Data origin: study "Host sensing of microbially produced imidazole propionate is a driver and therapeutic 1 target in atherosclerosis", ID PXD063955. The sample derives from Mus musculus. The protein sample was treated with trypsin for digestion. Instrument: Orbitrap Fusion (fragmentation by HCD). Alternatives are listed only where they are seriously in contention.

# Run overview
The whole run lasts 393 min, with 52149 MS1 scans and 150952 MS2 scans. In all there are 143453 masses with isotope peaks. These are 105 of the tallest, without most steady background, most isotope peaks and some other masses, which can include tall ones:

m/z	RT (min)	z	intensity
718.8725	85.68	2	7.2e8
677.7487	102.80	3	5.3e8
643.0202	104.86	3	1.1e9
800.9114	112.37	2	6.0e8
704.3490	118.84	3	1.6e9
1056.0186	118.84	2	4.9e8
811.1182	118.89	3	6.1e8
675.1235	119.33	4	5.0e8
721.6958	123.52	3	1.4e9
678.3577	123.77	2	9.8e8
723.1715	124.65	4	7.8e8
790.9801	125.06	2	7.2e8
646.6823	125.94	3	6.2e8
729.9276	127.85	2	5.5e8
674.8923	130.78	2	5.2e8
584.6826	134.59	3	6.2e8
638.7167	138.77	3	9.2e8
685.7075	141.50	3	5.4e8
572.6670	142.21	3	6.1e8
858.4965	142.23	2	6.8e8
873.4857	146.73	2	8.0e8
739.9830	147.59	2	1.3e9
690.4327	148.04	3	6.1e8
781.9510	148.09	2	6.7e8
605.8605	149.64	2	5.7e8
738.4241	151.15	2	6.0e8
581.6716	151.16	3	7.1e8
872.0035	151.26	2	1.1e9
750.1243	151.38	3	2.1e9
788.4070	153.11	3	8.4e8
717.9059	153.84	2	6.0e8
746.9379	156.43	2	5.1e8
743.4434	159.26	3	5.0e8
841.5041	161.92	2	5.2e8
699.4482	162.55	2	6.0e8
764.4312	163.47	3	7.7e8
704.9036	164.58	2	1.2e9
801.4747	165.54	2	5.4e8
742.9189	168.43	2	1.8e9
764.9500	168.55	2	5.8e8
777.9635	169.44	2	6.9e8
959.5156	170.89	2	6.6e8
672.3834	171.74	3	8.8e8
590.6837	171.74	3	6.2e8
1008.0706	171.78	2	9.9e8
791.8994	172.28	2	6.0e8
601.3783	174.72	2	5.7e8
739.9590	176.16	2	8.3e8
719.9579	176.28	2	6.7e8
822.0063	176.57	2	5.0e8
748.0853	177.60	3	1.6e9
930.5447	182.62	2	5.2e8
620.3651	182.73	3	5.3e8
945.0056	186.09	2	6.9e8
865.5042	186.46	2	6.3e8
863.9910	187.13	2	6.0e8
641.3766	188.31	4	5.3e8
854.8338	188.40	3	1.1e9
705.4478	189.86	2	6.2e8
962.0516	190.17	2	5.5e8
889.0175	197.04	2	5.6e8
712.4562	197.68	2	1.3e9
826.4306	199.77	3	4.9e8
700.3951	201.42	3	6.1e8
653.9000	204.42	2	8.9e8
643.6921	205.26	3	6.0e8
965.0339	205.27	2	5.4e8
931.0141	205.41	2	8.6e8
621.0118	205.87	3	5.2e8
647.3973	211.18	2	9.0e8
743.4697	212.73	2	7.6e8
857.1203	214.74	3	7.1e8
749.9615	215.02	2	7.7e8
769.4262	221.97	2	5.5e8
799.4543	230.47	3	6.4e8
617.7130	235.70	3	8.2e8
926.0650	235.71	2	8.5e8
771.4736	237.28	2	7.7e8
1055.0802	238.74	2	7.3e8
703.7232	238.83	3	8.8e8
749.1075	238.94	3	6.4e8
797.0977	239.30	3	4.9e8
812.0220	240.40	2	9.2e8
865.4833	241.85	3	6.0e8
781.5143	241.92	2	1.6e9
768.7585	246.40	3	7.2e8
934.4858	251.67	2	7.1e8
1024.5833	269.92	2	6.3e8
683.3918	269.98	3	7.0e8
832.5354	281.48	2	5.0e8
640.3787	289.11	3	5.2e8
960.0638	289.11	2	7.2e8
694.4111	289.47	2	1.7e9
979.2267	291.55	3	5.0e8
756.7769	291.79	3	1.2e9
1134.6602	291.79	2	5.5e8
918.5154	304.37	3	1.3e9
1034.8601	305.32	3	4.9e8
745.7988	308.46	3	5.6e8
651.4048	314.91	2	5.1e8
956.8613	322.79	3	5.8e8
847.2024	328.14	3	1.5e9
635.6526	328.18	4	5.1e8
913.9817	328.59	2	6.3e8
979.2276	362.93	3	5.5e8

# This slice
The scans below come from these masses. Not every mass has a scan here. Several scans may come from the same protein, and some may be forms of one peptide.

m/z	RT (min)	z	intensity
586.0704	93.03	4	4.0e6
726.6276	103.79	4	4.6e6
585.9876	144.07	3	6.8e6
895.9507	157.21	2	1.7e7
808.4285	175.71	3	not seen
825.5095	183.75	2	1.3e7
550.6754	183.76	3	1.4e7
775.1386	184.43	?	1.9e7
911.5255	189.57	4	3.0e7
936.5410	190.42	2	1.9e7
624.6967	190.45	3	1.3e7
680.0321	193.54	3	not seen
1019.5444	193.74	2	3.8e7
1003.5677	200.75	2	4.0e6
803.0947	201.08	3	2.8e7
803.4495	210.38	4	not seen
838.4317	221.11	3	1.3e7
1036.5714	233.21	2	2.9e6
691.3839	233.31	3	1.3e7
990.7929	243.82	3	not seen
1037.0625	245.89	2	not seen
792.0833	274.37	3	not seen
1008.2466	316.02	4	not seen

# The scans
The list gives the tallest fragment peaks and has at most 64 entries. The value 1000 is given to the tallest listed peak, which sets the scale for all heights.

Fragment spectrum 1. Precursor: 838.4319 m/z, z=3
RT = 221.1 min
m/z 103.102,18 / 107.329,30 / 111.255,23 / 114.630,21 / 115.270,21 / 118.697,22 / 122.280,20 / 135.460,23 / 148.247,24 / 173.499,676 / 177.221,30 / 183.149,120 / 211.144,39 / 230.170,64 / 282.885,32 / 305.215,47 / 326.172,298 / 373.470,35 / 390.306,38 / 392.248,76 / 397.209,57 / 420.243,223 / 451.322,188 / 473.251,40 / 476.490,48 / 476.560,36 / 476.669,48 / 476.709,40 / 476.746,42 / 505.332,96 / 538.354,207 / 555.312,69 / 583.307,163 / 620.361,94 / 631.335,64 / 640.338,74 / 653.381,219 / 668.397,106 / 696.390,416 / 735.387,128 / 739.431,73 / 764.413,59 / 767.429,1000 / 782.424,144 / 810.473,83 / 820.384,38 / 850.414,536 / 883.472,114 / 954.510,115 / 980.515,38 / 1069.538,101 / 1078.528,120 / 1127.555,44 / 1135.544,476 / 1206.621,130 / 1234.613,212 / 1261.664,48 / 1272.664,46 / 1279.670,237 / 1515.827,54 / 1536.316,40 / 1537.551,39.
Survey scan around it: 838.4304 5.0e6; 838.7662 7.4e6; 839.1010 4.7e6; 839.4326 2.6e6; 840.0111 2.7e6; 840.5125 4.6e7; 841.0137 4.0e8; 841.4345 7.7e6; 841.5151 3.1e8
Labelled peaks:
mz,ion
451.322,y1
538.354,y2
653.381,y3
782.424,y4
883.472,y5
954.510,y6
1069.538,y7
1279.670,y9
640.338,y9²⁺
392.248,b1
505.332,b2
620.361,b3
735.387,b4
850.414,b5
1078.528,b7
1135.544,b8
1234.613,b9
764.413,y4-H2O
583.307,y8-NH3²⁺
1261.664,y9-H2O
631.335,y9-H2O²⁺
1206.621,a9
183.149,internal PL-CO
211.144,internal PL
326.172,internal PLD
397.209,internal PLDA
305.215,intact tag
Leading candidate: (tmtpro)-SLDDDLDGVPLDATEDSK(tmtpro)
Certainty: 99%
Could also be: none found
Source protein: U2 snRNP-associated SURP motif-containing protein (U2surp, Q6NV83)

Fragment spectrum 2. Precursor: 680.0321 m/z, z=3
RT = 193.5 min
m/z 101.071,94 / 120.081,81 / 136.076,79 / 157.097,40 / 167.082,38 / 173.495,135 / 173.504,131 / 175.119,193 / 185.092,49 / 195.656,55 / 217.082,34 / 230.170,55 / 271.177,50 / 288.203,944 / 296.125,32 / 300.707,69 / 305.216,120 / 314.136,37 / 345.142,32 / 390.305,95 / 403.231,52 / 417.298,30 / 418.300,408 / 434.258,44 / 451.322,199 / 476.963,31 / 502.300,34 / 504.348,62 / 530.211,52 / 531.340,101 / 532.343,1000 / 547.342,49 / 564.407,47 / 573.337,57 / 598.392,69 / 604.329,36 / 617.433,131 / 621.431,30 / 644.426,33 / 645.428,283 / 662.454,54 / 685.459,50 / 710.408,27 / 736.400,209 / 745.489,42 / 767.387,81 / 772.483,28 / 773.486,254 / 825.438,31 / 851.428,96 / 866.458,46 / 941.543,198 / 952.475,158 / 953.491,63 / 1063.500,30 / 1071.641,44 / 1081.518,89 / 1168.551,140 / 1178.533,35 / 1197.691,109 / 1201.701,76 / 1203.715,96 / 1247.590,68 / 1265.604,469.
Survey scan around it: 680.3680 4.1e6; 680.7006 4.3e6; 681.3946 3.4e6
Labelled peaks:
mz,ion
175.119,y1
288.203,y2
403.231,y3
502.300,y4
573.337,y5
736.400,y6
851.428,y7
952.475,y8
1081.518,y9
1168.551,y10
1265.604,y11
418.300,b1
532.343,b2
645.428,b3
773.486,b4
271.177,y2-NH3
1063.500,y9-H2O
1247.590,y11-H2O
390.305,a1
504.348,a2
617.433,a3
745.489,a4
157.097,internal PS-CO
167.082,internal PS-H2O
185.092,internal PS
217.082,internal SE
296.125,internal PSE-H2O
314.136,internal PSE
530.211,internal PSETD
101.071,immonium Q
136.076,immonium Y
305.216,intact tag
Leading candidate: (tmtpro)-LNIQPSETDYAVDIR
Certainty: 99%
Could also be: none found
Source protein: UDP-glucose:glycoprotein glucosyltransferase 1 (Uggt1, Q6P5E4)
Apparently also in the isolation window: (tmtpro)-EIYDQFGEEGLK(tmtpro), charge 3, m/z 679.37; its peaks: y1 451.322, b2 547.342, y2 564.407, y3 621.431, b3 710.408, b4 825.438, b5 953.491

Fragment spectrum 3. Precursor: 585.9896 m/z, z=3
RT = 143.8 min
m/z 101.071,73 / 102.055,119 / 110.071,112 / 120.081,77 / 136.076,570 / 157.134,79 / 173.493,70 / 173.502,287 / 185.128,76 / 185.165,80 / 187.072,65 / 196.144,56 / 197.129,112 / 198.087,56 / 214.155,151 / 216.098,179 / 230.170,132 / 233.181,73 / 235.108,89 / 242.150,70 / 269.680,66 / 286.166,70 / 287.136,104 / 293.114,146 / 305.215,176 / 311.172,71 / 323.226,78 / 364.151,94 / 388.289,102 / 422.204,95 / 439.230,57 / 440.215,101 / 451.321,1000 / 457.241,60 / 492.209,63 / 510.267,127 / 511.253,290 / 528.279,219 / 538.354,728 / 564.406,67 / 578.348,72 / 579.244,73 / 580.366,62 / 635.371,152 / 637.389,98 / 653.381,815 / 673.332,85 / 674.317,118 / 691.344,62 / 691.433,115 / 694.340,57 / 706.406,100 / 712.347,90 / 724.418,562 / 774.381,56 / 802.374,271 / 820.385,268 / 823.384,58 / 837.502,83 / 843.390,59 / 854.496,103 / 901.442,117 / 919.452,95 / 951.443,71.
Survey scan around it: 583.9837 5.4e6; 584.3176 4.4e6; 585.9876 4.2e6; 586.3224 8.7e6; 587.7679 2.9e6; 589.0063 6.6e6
Labelled peaks:
mz,ion
451.321,y1
538.354,y2
269.680,y2²⁺
653.381,y3
724.418,y4
837.502,y5
242.150,b2
457.241,b4
528.279,b5
691.344,b6
820.385,b7
919.452,b8
635.371,y3-H2O
706.406,y4-H2O
311.172,b3-H2O
439.230,b4-H2O
440.215,b4-NH3
510.267,b5-H2O
511.253,b5-NH3
673.332,b6-H2O
674.317,b6-NH3
802.374,b7-H2O
901.442,b8-H2O
101.071,a1
214.155,a2
157.134,internal LA-CO
185.128,internal LA
187.072,internal AD
198.087,internal SQ-H2O
216.098,internal SQ
235.108,internal AY
287.136,internal SQA
293.114,internal YE
364.151,internal AYE
492.209,internal QAYE
102.055,immonium E
136.076,immonium Y
305.215,intact tag
Leading candidate: QISQAYEVLADSK(tmtpro)
Certainty: 99%
Could also be: none found
Source protein: DnaJ homolog subfamily A member 1 (Dnaja1, P63037)

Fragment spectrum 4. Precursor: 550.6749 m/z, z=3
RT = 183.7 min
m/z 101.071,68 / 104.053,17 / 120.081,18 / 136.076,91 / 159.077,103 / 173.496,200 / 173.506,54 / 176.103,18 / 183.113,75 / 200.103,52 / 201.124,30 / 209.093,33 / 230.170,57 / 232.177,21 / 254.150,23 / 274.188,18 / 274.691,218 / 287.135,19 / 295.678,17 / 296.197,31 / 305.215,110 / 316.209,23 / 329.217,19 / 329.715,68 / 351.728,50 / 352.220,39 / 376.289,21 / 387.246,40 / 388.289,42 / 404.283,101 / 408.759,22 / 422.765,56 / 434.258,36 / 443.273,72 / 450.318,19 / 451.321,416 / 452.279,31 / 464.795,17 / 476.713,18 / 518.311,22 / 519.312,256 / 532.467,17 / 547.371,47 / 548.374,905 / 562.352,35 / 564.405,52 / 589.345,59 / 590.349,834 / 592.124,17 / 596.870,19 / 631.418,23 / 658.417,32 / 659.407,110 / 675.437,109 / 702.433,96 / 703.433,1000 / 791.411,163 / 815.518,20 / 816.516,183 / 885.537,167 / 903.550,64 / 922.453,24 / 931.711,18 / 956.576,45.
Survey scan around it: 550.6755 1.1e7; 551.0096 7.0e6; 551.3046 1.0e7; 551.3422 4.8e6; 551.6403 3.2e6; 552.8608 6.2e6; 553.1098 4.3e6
Labelled peaks:
mz,ion
451.321,y1
548.374,y2
274.691,y2²⁺
404.283,b1
519.312,b2
590.349,b3
703.433,b4
816.516,b5
903.550,b6
659.407,y3-NH3
885.537,b6-H2O
956.576,b7-H2O
376.289,a1
562.352,a3
675.437,a4
159.077,internal SA
183.113,internal LS-H2O
200.103,internal AQ
201.124,internal LS
287.135,internal SAQ
101.071,immonium Q
305.215,intact tag
Leading candidate: (tmtpro)-VDALLSAQPK(tmtpro)
Certainty: 99%
Could also be: none found
Source protein: UDP-glucose:glycoprotein glucosyltransferase 1 (Uggt1, Q6P5E4)

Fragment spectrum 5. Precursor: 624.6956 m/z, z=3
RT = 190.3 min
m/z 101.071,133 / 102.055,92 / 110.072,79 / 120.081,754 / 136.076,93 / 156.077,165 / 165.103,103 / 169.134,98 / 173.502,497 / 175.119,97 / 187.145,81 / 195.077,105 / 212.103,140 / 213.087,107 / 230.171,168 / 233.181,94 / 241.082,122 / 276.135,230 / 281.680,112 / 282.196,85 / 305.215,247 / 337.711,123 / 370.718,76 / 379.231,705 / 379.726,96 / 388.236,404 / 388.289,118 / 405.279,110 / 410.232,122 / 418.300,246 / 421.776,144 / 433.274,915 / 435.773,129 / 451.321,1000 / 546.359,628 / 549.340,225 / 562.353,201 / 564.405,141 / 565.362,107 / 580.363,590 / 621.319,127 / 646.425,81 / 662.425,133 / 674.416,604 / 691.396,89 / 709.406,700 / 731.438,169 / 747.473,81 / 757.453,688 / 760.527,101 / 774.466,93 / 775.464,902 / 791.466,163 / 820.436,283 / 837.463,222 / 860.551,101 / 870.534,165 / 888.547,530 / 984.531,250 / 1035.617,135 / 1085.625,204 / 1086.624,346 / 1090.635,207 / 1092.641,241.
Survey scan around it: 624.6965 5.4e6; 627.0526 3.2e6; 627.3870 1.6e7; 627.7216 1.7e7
Labelled peaks:
mz,ion
451.321,y1
580.363,y2
709.406,y3
837.463,y4
984.531,y5
433.274,b1
546.359,b2
674.416,b3
775.464,b4
888.547,b5
1035.617,b6
562.353,y2-H2O
281.680,y2-H2O²⁺
691.396,y3-H2O
820.436,y4-NH3
410.232,y4-H2O²⁺
757.453,b4-H2O
870.534,b5-H2O
405.279,a1
646.425,a3
747.473,a4
860.551,a5
276.135,internal FQ
101.071,immonium Q
102.055,immonium E
120.081,immonium F
305.215,intact tag
Leading candidate: (tmtpro)-QLQTLFQEEK(tmtpro)
Certainty: 99%
Could also be: none found
Source protein: UDP-glucose:glycoprotein glucosyltransferase 1 (Uggt1, Q6P5E4)

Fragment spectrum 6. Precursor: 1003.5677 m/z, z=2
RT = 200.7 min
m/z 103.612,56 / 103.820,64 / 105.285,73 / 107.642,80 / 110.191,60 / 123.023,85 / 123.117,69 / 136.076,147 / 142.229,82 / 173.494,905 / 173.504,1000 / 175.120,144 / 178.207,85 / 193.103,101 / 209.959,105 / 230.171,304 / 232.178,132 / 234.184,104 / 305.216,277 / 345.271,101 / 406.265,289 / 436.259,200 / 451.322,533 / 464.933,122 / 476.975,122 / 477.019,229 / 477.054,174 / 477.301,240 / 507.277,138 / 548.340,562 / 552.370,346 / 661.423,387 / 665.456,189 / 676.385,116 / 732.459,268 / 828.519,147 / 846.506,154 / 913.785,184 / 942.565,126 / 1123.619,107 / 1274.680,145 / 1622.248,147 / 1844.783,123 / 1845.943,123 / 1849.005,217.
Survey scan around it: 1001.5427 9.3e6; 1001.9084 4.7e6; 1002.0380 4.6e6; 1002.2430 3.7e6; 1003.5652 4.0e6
Labelled peaks:
mz,ion
451.322,y1
552.370,y2
665.456,y3
828.519,y4
942.565,y5
1274.680,y8
406.265,b1
477.301,b2
548.340,b3
661.423,b4
732.459,b5
846.506,b6
136.076,immonium Y
305.216,intact tag
Leading candidate: (tmtpro)-TAAIANSMNYLTK(tmtpro)
Certainty: 99%
Could also be: none found
Source protein: UDP-glucose:glycoprotein glucosyltransferase 1 (Uggt1, Q6P5E4)

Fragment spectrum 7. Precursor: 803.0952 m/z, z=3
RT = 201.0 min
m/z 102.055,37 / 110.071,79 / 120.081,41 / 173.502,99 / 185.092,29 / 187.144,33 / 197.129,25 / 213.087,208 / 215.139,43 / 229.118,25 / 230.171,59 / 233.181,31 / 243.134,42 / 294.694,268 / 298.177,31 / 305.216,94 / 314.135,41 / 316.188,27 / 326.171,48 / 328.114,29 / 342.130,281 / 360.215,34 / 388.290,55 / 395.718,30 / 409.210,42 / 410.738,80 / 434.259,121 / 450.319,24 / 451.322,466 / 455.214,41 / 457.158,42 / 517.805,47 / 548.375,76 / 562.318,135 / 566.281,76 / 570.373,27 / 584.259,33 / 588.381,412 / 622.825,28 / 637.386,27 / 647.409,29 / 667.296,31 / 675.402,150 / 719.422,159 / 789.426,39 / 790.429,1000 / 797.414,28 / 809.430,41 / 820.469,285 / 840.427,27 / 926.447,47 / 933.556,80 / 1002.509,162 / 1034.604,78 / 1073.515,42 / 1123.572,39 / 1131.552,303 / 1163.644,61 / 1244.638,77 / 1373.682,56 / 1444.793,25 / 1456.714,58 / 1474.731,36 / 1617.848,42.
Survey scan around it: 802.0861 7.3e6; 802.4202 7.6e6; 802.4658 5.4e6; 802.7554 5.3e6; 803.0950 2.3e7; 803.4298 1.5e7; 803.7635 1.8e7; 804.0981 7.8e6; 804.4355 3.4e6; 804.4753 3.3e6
Labelled peaks:
mz,ion
451.322,y1
588.381,y2
294.694,y2²⁺
719.422,y3
360.215,y3²⁺
820.469,y4
410.738,y4²⁺
933.556,y5
1034.604,y6
517.805,y6²⁺
1163.644,y7
1617.848,y11
809.430,y11²⁺
434.259,b1
562.318,b2
675.402,b3
790.429,b4
1002.509,b6
1131.552,b7
1244.638,b8
1373.682,b9
1474.731,b10
570.373,y2-H2O
1456.714,b10-H2O
647.409,a3
797.414,precursor-NH3³⁺
185.092,internal DP-CO
187.144,internal TI-CO
197.129,internal TI-H2O
213.087,internal DP
215.139,internal TI
229.118,internal LD
243.134,internal EL
298.177,internal TIT-H2O
316.188,internal TIT
326.171,internal LDP
328.114,internal DPD
342.130,internal PDE
455.214,internal PDEL
457.158,internal DPDE
584.259,internal PDELE
102.055,immonium E
110.071,immonium H
305.216,intact tag
Leading candidate: (tmtpro)-EQLDPDELETITMHK(tmtpro)
Certainty: 99%
Could also be: none found
Source protein: UDP-glucose:glycoprotein glucosyltransferase 1 (Uggt1, Q6P5E4)

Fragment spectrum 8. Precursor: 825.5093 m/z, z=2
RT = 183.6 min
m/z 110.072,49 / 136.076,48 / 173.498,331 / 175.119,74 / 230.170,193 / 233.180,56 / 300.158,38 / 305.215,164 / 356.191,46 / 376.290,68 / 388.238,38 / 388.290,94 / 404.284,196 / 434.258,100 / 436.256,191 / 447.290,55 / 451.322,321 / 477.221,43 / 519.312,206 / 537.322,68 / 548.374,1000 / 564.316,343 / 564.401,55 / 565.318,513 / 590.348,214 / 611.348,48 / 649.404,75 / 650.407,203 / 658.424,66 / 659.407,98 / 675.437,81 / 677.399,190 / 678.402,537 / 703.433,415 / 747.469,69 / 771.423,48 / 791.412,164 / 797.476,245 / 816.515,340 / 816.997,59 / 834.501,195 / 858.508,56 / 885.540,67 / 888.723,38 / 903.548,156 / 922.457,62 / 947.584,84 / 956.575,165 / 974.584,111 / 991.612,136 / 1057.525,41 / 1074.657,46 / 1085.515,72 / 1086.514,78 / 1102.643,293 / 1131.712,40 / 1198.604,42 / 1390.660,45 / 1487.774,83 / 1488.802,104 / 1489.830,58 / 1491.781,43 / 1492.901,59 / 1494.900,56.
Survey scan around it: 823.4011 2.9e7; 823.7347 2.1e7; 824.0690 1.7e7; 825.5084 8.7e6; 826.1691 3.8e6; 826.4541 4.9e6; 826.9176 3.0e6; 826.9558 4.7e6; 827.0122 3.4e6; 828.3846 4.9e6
Same neutral mass as scan 4, in a different charge state and at about the same time. Recurring here: that scan's b1, b2, b3, b4, b5, b6, y1 and y2.
Labelled peaks:
mz,ion
451.322,y1
548.374,y2
747.469,y4
834.501,y5
947.584,y6
1131.712,y8
404.284,b1
519.312,b2
590.348,b3
703.433,b4
816.515,b5
903.548,b6
974.584,b7
1102.643,b8
658.424,y3-H2O
659.407,y3-NH3
885.540,b6-H2O
956.575,b7-H2O
376.290,a1
675.437,a4
816.997,precursor-NH3²⁺
300.158,internal DAL
305.215,intact tag
Leading candidate: (tmtpro)-VDALLSAQPK(tmtpro)
Certainty: 99%
Could also be: none found
Source protein: UDP-glucose:glycoprotein glucosyltransferase 1 (Uggt1, Q6P5E4)

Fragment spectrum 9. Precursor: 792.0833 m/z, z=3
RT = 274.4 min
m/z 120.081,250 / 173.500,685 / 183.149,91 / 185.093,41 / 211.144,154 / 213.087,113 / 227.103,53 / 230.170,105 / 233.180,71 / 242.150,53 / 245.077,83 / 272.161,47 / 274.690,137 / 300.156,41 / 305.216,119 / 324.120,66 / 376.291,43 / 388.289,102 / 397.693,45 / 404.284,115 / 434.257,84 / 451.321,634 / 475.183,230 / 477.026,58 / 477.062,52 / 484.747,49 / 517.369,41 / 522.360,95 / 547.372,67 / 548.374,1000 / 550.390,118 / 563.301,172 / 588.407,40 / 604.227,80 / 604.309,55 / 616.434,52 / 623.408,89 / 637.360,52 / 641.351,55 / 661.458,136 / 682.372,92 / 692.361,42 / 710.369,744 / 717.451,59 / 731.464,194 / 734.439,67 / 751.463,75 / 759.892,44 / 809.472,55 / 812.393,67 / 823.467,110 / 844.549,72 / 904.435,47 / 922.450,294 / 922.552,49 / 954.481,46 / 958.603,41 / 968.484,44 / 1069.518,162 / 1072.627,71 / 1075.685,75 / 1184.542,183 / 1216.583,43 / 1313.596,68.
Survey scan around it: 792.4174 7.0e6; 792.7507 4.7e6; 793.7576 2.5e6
Labelled peaks:
mz,ion
451.321,y1
548.374,y2
274.690,y2²⁺
661.458,y3
434.257,b1
563.301,b2
710.369,b3
922.450,b5
1069.518,b6
1184.542,b7
1313.596,b8
692.361,b3-H2O
904.435,b5-H2O
682.372,a3
183.149,internal LP-CO
185.093,internal PD-CO
211.144,internal LP
213.087,internal PD
245.077,internal DE
272.161,internal TGI
475.183,internal PDFD
604.227,internal PDFDE
120.081,immonium F
305.216,intact tag
Leading candidate: (tmtpro)-EEFPDFDEETGILPK(tmtpro)
Certainty: 99%
Could also be: none found
Source protein: ATP-dependent RNA helicase DHX8 (Dhx8, A2A4P0)
Apparently also in the isolation window: (tmtpro)-VLVDINNPEPLIQTAK(tmtpro), charge 3, m/z 791.47; its peaks: b2 517.369, y2 522.360, b3 616.434, y3 623.408, b4 731.464, y4 751.463, b5 844.549, b7 1072.627

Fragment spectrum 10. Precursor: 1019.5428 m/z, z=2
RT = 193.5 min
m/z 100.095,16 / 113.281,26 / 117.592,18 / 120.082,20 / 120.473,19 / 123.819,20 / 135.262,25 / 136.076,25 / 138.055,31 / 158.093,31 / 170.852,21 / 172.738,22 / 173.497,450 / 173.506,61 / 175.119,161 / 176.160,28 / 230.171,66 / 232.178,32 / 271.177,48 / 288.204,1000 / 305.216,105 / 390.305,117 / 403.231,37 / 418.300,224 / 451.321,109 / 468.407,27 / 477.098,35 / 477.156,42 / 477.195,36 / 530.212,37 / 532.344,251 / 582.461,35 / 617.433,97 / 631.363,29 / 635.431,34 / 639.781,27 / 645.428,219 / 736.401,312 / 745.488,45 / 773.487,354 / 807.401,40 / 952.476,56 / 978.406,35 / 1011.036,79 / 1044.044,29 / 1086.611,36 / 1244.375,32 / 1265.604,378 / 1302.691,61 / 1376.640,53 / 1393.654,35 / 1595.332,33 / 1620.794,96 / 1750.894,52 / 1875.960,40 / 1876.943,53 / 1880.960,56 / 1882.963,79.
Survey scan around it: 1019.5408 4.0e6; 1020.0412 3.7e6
The same neutral mass as scan 2, at another charge and at about the same time. The peaks in common include that scan's b3, b4, y1, y2, y3, y6, y8 and y11.
Labelled peaks:
mz,ion
175.119,y1
288.204,y2
403.231,y3
736.401,y6
952.476,y8
1265.604,y11
1393.654,y12
1620.794,y14
418.300,b1
532.344,b2
645.428,b3
773.487,b4
1086.611,b7
1302.691,b9
1750.894,b13
158.093,y1-NH3
271.177,y2-NH3
1376.640,y12-NH3
390.305,a1
617.433,a3
745.488,a4
1011.036,precursor-NH3²⁺
530.212,internal PSETD
136.076,immonium Y
305.216,intact tag
Leading candidate: (tmtpro)-LNIQPSETDYAVDIR
Certainty: 99%
Could also be: none found
Source protein: UDP-glucose:glycoprotein glucosyltransferase 1 (Uggt1, Q6P5E4)

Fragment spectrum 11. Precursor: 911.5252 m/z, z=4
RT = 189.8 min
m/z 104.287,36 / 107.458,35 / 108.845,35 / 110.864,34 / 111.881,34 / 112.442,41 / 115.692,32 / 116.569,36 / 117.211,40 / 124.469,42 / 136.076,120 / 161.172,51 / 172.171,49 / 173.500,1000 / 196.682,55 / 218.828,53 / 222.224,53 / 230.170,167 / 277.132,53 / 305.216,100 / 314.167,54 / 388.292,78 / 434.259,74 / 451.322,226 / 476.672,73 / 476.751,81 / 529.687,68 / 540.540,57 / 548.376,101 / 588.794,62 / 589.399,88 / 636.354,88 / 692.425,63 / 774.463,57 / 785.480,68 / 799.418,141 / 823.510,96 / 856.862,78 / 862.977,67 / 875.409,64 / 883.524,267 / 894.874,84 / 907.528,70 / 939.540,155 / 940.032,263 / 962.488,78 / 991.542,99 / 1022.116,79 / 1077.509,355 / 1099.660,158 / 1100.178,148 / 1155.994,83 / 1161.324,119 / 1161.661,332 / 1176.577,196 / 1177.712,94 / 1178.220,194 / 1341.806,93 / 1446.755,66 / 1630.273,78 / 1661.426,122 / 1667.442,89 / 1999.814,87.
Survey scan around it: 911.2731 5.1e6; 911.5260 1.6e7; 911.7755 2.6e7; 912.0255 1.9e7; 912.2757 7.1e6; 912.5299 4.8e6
Labelled peaks:
mz,ion
451.322,y1
883.524,y10²⁺
1099.660,y11²⁺
1177.712,y13²⁺
785.480,y13³⁺
434.259,b1
636.354,b3
799.418,b4
962.488,b5
1077.509,b6
1176.577,b7
939.540,b11²⁺
589.399,internal GVK(tmtpro)
136.076,immonium Y
305.216,intact tag
1178.220,y13²⁺ M+1
Leading candidate: (tmtpro)-ETTYYDVLGVK(tmtpro)PNATQEELK(tmtpro)K(tmtpro)
Certainty: 99%
Could also be: none found
Source protein: DnaJ homolog subfamily A member 1 (Dnaja1, P63037)

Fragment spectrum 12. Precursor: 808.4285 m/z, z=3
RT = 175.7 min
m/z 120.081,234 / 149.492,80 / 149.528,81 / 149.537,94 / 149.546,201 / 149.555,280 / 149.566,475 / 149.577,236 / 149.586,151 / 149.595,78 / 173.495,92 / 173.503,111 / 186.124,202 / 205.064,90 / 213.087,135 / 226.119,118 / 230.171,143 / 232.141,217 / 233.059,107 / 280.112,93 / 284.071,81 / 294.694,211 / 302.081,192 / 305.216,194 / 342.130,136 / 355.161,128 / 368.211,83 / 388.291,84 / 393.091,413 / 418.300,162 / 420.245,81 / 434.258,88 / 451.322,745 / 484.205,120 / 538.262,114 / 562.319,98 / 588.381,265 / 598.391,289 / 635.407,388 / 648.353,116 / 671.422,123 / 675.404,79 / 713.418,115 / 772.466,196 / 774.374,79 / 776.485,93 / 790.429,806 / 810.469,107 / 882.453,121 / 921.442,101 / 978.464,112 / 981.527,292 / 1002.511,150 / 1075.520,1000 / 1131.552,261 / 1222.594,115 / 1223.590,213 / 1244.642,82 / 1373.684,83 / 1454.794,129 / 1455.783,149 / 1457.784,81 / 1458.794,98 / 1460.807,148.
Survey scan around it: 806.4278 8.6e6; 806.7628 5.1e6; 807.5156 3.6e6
Relative to scan 7, the neutral mass is about 16.00 Da heavier. Recurring here: scan 7's b4, b6, b7, b8, b9, y1, y2 and y2²⁺. Moved by the same mass, divided by the ion's charge: scan 7's y3²⁺ to 368.211.
Labelled peaks:
mz,ion
451.322,y1
588.381,y2
294.694,y2²⁺
368.211,y3²⁺
434.258,b1
562.319,b2
675.404,b3
790.429,b4
1002.511,b6
1131.552,b7
1244.642,b8
1373.684,b9
671.422,y3-CH4SO
772.466,y4-CH4SO
978.464,b14-NH3²⁺
342.130,internal PDE
305.216,intact tag
Leading candidate: (tmtpro)-EQLDPDELETITM(ox)HK(tmtpro)
Certainty: 99%
Could also be: none found
Source protein: UDP-glucose:glycoprotein glucosyltransferase 1 (Uggt1, Q6P5E4)
Apparently also in the isolation window: (tmtpro)-DIDSFVPSK(tmtpro), charge 2, m/z 808.46; its peaks: y3 635.407, b3 648.353, b5 882.453, b6 981.527

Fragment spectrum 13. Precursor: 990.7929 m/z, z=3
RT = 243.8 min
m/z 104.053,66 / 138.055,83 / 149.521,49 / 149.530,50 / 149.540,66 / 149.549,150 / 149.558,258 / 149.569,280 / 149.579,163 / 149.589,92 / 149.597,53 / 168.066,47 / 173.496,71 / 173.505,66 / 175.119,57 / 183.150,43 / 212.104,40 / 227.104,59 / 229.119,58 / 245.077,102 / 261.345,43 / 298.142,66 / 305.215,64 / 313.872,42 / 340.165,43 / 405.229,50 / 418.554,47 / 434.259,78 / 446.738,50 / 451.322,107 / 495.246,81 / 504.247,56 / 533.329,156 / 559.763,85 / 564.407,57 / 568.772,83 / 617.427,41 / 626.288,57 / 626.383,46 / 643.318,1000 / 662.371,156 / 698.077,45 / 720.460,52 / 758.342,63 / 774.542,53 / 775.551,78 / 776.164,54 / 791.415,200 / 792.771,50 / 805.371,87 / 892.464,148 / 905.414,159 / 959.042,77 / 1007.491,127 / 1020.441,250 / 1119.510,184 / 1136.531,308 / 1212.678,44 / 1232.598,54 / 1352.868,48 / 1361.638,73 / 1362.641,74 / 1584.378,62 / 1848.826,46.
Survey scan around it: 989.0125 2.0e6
Labelled peaks:
mz,ion
175.119,y1
643.318,y5
758.342,y6
905.414,y7
1020.441,y8
1119.510,y9
1232.598,y10
1361.638,y11
434.259,b1
533.329,b2
662.371,b3
791.415,b4
892.464,b5
1007.491,b6
1136.531,b7
626.288,y5-NH3
212.104,internal PN
229.119,internal VE
245.077,internal DE
340.165,internal PNQ
104.053,immonium M
305.215,intact tag
1362.641,y11 M+1
Leading candidate: (tmtpro)-EVEETDEMDQVELVDFDPNQER
Certainty: 99%
Could also be: none found
Source protein: DnaJ homolog subfamily A member 1 (Dnaja1, P63037)

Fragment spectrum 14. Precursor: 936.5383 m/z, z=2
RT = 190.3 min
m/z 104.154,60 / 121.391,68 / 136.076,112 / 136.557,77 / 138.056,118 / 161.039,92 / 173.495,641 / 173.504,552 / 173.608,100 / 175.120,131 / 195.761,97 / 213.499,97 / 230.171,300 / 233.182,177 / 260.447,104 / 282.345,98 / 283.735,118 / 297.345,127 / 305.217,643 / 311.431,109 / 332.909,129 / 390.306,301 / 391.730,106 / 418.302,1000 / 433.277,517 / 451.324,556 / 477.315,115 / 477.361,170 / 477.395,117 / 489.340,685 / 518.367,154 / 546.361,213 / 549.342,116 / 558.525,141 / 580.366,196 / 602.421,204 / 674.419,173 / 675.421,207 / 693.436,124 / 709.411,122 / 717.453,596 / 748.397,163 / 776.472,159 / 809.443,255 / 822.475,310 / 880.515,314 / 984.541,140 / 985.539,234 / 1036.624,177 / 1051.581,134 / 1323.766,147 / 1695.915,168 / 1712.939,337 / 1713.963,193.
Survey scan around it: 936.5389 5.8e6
The same neutral mass as scan 5, at another charge and at about the same time. The peaks in common include scan 5's b1, b2, b3, y1, y2, y3 and y5.
Labelled peaks:
mz,ion
451.324,y1
580.366,y2
709.411,y3
984.541,y5
433.277,b1
546.361,b2
674.419,b3
518.367,a2
305.217,intact tag
Leading candidate: (tmtpro)-QLQTLFQEEK(tmtpro)
Certainty: 99%
Could also be: none found
Source protein: UDP-glucose:glycoprotein glucosyltransferase 1 (Uggt1, Q6P5E4)

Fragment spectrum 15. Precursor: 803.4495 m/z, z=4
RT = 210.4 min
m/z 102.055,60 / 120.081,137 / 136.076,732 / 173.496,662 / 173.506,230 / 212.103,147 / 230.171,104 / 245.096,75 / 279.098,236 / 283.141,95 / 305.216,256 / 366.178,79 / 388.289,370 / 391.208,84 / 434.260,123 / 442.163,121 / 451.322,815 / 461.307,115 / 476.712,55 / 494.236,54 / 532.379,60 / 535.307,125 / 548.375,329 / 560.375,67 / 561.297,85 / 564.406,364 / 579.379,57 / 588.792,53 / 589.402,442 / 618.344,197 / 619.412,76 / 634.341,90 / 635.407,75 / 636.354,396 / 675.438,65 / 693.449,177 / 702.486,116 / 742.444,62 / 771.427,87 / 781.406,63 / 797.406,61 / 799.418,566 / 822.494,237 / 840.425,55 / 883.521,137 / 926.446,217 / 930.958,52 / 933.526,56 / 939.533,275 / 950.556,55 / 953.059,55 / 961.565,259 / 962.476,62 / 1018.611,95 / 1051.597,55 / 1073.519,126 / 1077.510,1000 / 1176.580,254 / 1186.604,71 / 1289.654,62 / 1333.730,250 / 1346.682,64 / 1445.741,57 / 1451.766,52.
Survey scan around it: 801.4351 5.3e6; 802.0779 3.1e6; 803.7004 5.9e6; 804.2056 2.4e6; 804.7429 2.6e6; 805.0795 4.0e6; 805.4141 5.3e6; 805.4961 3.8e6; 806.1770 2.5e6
Relative to scan 11, the neutral mass is about 432.30 Da lighter. Shared peaks include that scan's b1, b3, b4, b5, b6, b7, b11²⁺ and y1. Shifted by that mass, divided by the ion's charge: that scan's y11²⁺ to 883.521 (y10²⁺ here), y13²⁺ to 961.565 (y12²⁺ here).
Labelled peaks:
mz,ion
451.322,y1
564.406,y2
693.449,y3
822.494,y4
950.556,y5
1051.597,y6
1333.730,y9
883.521,y10²⁺
961.565,y12²⁺
434.260,b1
535.307,b2
636.354,b3
799.418,b4
962.476,b5
1077.510,b6
1176.580,b7
1289.654,b8
1346.682,b9
1445.741,b10
939.533,b11²⁺
675.438,y3-H2O
933.526,y5-NH3
953.059,y12-NH3²⁺
618.344,b3-H2O
781.406,b4-H2O
771.427,a4
212.103,internal PN
279.098,internal YD
283.141,internal PNA
442.163,internal YYD
532.379,internal VK(tmtpro)
589.402,internal GVK(tmtpro)
702.486,internal LGVK(tmtpro)
102.055,immonium E
136.076,immonium Y
305.216,intact tag
Leading candidate: (tmtpro)-ETTYYDVLGVK(tmtpro)PNATQEELK(tmtpro)
Certainty: 99%
Could also be: none found
Source protein: DnaJ homolog subfamily A member 1 (Dnaja1, P63037)

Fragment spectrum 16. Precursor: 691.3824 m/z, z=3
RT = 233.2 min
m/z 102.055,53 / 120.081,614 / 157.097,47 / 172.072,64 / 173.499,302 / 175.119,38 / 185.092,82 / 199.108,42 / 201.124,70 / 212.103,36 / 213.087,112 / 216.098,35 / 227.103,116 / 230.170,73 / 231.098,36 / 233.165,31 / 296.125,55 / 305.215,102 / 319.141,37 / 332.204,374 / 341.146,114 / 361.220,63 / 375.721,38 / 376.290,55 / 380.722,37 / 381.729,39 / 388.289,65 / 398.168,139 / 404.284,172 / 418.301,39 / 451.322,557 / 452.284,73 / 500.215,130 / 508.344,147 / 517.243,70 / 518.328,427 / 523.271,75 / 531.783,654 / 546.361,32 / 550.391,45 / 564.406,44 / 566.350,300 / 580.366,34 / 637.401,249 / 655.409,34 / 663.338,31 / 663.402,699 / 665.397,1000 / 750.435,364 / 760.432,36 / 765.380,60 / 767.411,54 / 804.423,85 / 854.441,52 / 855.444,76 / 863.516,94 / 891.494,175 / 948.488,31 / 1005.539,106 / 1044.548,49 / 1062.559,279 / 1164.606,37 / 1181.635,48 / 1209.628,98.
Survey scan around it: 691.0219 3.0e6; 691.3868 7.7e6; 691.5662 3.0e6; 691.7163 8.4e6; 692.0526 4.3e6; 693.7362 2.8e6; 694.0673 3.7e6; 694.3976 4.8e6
Labelled peaks:
mz,ion
451.322,y1
566.350,y2
663.402,y3
332.204,y3²⁺
750.435,y4
375.721,y4²⁺
863.516,y5
404.284,b1
518.328,b2
665.397,b3
891.494,b5
1005.539,b6
1062.559,b7
1209.628,b8
1044.548,b7-H2O
376.290,a1
637.401,a3
1181.635,a8
157.097,internal SP-CO
172.072,internal NG
185.092,internal SP
199.108,internal PE-CO
201.124,internal LS
213.087,internal PD
227.103,internal PE
319.141,internal NGF
341.146,internal PEN
398.168,internal PENG
102.055,immonium E
120.081,immonium F
305.215,intact tag
Leading candidate: (tmtpro)-VNFPENGFLSPDK(tmtpro)
Certainty: 99%
Could also be: none found
Source protein: DnaJ homolog subfamily A member 1 (Dnaja1, P63037)
Apparently also in the isolation window: (tmtpro)-FWESPDTVSQLDSVR, charge 3, m/z 690.69; its peaks: y1 175.119, y3 361.220, b3 767.411, y7 804.423, b4 854.441

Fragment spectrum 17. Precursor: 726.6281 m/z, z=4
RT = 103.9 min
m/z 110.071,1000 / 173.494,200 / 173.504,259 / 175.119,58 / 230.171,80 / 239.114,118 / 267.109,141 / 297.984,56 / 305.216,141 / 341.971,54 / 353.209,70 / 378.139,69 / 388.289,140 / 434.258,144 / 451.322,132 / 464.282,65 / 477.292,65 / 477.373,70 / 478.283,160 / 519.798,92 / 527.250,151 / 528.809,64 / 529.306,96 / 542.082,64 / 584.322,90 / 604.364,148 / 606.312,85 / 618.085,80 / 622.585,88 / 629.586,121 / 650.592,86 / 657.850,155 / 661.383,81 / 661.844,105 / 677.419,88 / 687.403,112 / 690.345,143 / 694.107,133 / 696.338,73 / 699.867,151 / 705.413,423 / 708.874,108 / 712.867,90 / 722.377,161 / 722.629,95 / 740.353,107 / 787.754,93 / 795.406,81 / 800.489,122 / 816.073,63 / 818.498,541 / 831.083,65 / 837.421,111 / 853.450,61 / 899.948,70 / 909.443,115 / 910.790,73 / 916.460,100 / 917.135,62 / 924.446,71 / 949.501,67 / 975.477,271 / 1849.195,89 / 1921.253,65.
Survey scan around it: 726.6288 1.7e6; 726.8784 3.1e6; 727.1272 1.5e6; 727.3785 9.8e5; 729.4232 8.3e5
Labelled peaks:
mz,ion
527.250,y4
795.406,y11²⁺
924.446,y13²⁺
434.258,b1
604.364,b3
705.413,b4
818.498,b5
478.283,b6²⁺
528.809,b7²⁺
657.850,b9²⁺
687.403,b4-H2O
800.489,b5-H2O
519.798,b7-H2O²⁺
584.322,b8-H2O²⁺
899.948,b14-H2O²⁺
677.419,a4
722.377,precursor-NH3⁴⁺
239.114,internal HT
267.109,internal HE
110.071,immonium H
305.216,intact tag
722.629,precursor-NH3⁴⁺ M+1
Leading candidate: (tmtpro)-ELGTLHTEETQEGSQK(tmtpro)HEEL
Certainty: 90%
Could also be: none found
Source protein: UDP-glucose:glycoprotein glucosyltransferase 1 (Uggt1, Q6P5E4)

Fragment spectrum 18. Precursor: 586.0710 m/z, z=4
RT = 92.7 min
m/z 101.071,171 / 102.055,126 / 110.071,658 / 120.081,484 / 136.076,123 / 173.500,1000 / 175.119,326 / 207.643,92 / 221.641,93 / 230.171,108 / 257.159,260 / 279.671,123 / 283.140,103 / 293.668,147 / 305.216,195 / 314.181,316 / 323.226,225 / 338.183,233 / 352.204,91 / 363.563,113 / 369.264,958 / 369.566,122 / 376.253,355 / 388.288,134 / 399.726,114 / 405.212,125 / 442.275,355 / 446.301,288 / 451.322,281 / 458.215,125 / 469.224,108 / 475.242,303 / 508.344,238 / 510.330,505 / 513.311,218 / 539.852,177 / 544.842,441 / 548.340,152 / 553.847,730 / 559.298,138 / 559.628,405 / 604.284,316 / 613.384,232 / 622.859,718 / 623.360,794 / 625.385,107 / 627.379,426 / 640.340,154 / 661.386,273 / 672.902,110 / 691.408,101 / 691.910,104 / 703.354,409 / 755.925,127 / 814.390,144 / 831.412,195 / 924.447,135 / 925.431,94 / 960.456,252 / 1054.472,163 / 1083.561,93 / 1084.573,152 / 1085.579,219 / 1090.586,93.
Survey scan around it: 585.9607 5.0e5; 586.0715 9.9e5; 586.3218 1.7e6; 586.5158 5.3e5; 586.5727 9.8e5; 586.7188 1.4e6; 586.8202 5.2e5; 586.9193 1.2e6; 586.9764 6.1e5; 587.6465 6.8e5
Labelled peaks:
mz,ion
175.119,y1
338.183,y2
475.242,y3
604.284,y4
703.354,y5
831.412,y6
960.456,y7
369.264,b1²⁺
446.301,b3²⁺
510.330,b4²⁺
553.847,b5²⁺
627.379,b6²⁺
691.408,b7²⁺
755.925,b8²⁺
458.215,y3-NH3
814.390,y6-NH3
544.842,b5-H2O²⁺
283.140,internal PGQ
101.071,immonium Q
102.055,immonium E
110.071,immonium H
120.081,immonium F
136.076,immonium Y
305.216,intact tag
691.910,b7²⁺ M+1
Leading candidate: (tmtpro)-K(tmtpro)PGQSFQEQVEHYR
Certainty: 99%
Could also be: none found
Source protein: U2 snRNP-associated SURP motif-containing protein (U2surp, Q6NV83)

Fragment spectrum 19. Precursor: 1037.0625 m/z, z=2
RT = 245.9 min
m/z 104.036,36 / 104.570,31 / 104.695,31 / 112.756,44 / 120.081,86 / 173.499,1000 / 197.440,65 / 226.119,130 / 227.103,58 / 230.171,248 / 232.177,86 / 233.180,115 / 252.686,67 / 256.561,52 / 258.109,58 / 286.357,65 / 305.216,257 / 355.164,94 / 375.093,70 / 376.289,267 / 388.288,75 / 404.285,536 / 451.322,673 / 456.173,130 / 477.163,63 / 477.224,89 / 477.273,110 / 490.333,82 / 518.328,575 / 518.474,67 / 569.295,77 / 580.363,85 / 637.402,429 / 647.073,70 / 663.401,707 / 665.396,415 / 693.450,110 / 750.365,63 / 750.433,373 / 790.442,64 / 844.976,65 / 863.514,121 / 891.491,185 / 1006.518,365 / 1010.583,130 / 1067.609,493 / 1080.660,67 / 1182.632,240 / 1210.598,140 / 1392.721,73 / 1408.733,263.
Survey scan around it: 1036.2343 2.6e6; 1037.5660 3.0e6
Relative to scan 16, the neutral mass is about 0.99 Da heavier. Recurring here: scan 16's b1, b2, b3, b5, y1, y3, y4 and y5. Moved by the same mass: that scan's b6 to 1006.518, b8 to 1210.598.
Labelled peaks:
mz,ion
451.322,y1
663.401,y3
750.433,y4
863.514,y5
1010.583,y6
1067.609,y7
1182.632,y8
1408.733,y10
404.285,b1
518.328,b2
665.396,b3
891.491,b5
1006.518,b6
1210.598,b8
1392.721,b10-H2O
376.289,a1
490.333,a2
637.402,a3
227.103,internal PE
120.081,immonium F
305.216,intact tag
Leading candidate: (tmtpro)-VNFPEN(deam)GFLSPDK(tmtpro)
Certainty: 99%
Could also be: none found
Source protein: DnaJ homolog subfamily A member 1 (Dnaja1, P63037)

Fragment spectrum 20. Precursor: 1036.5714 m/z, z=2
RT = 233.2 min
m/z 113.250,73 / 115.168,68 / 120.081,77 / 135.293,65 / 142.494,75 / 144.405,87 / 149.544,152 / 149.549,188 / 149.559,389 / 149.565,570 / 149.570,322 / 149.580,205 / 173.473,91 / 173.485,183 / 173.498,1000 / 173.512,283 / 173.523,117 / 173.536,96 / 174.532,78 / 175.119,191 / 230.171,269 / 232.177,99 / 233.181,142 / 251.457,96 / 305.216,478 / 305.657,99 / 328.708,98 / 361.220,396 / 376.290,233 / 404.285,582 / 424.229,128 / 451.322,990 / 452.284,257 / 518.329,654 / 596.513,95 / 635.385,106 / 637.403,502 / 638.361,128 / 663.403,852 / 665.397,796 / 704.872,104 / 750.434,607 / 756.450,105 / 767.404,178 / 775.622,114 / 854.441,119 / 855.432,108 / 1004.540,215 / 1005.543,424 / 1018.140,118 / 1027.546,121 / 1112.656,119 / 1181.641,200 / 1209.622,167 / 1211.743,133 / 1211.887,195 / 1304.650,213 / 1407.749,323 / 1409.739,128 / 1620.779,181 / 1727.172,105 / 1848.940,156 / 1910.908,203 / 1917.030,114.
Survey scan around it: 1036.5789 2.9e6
Same neutral mass as scan 16, in a different charge state and at about the same time. The peaks in common include that scan's b1, b2, b3, b6, b8, y1, y3 and y4.
Labelled peaks:
mz,ion
451.322,y1
663.403,y3
750.434,y4
1407.749,y10
404.285,b1
518.329,b2
665.397,b3
1005.543,b6
1209.622,b8
1409.739,b10
376.290,a1
637.403,a3
120.081,immonium F
305.216,intact tag
Leading candidate: (tmtpro)-VNFPENGFLSPDK(tmtpro)
Certainty: 99%
Could also be: none found
Source protein: DnaJ homolog subfamily A member 1 (Dnaja1, P63037)
Apparently also in the isolation window: (tmtpro)-FWESPDTVSQLDSVR, charge 2, m/z 1035.53; its peaks: y1 175.119, y3 361.220, b2 638.361, b3 767.404, b4 854.441, y9 1004.540

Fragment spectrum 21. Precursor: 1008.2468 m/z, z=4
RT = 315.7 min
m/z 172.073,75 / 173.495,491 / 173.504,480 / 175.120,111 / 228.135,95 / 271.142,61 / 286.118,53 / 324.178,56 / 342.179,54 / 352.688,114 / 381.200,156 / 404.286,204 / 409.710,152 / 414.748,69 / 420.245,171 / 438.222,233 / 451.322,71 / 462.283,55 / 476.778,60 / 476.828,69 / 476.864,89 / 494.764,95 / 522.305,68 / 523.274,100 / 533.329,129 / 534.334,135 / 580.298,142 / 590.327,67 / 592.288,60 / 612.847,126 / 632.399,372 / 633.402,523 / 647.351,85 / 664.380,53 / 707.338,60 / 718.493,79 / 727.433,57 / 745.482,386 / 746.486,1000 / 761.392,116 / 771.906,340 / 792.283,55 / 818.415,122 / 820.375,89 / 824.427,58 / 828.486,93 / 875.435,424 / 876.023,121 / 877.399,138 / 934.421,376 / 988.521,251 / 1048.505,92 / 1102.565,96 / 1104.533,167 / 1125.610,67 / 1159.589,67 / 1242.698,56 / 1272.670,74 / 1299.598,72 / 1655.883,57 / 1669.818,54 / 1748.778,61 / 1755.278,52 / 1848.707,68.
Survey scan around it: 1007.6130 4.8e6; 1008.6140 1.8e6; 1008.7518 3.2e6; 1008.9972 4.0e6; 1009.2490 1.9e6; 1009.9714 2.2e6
Labelled peaks:
mz,ion
175.120,y1
590.327,y4
647.351,y5
324.178,y5²⁺
352.688,y6²⁺
761.392,y7
381.200,y7²⁺
818.415,y8
409.710,y8²⁺
Leading candidate: (tmtpro)-GGEQAIK(tmtpro)EGGAGGGFGSPMDIFDMFFGGGGRMQR
Certainty: 60%
Could also be: none found
Source protein: DnaJ homolog subfamily A member 1 (Dnaja1, P63037), if the peptide is right

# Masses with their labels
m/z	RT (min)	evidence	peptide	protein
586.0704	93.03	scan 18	(tmtpro)-K(tmtpro)PGQSFQEQVEHYR	U2surp
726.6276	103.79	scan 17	(tmtpro)-ELGTLHTEETQEGSQK(tmtpro)HEEL	Uggt1
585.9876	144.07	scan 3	QISQAYEVLADSK(tmtpro)	Dnaja1
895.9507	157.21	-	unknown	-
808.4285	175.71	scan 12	(tmtpro)-EQLDPDELETITM(ox)HK(tmtpro)	Uggt1
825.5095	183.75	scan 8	(tmtpro)-VDALLSAQPK(tmtpro)	Uggt1
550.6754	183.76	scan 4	(tmtpro)-VDALLSAQPK(tmtpro)	Uggt1
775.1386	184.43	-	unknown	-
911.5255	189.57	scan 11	(tmtpro)-ETTYYDVLGVK(tmtpro)PNATQEELK(tmtpro)K(tmtpro)	Dnaja1
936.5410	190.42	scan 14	(tmtpro)-QLQTLFQEEK(tmtpro)	Uggt1
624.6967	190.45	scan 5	(tmtpro)-QLQTLFQEEK(tmtpro)	Uggt1
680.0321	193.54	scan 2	(tmtpro)-LNIQPSETDYAVDIR	Uggt1
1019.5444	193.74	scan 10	(tmtpro)-LNIQPSETDYAVDIR	Uggt1
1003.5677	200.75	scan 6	(tmtpro)-TAAIANSMNYLTK(tmtpro)	Uggt1
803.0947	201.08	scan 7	(tmtpro)-EQLDPDELETITMHK(tmtpro)	Uggt1
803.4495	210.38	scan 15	(tmtpro)-ETTYYDVLGVK(tmtpro)PNATQEELK(tmtpro)	Dnaja1
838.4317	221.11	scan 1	(tmtpro)-SLDDDLDGVPLDATEDSK(tmtpro)	U2surp
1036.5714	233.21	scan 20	(tmtpro)-VNFPENGFLSPDK(tmtpro)	Dnaja1
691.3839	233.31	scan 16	(tmtpro)-VNFPENGFLSPDK(tmtpro)	Dnaja1
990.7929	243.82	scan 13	(tmtpro)-EVEETDEMDQVELVDFDPNQER	Dnaja1
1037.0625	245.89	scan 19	(tmtpro)-VNFPEN(deam)GFLSPDK(tmtpro)	Dnaja1
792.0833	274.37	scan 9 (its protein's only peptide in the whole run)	(tmtpro)-EEFPDFDEETGILPK(tmtpro)	Dhx8 (rests on one peptide)
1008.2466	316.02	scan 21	(tmtpro)-GGEQAIK(tmtpro)EGGAGGGFGSPMDIFDMFFGGGGRMQR (uncertain)	Dnaja1, if the peptide is right

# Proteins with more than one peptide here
- Scans 1 and 18: 2 peptides of U2 snRNP-associated SURP motif-containing protein (U2surp, Q6NV83). These scans cover residues 731-748 and 866-879 of its 1029 residues.
- Scans 2, 4, 5, 6, 7, 8, 10, 12, 14 and 17: 6 peptides of UDP-glucose:glycoprotein glucosyltransferase 1 (Uggt1, Q6P5E4). These scans cover residues 440-454, 644-658, 732-744, 950-959 and 1522-1551 of its 1551 residues.
- Scans 3, 11, 13, 15, 16, 19 and 20: 5 peptides of DnaJ homolog subfamily A member 1 (Dnaja1, P63037). These scans cover residues 4-24, 47-59, 326-338 and 351-372 of its 397 residues. Scan 21 may belong here too.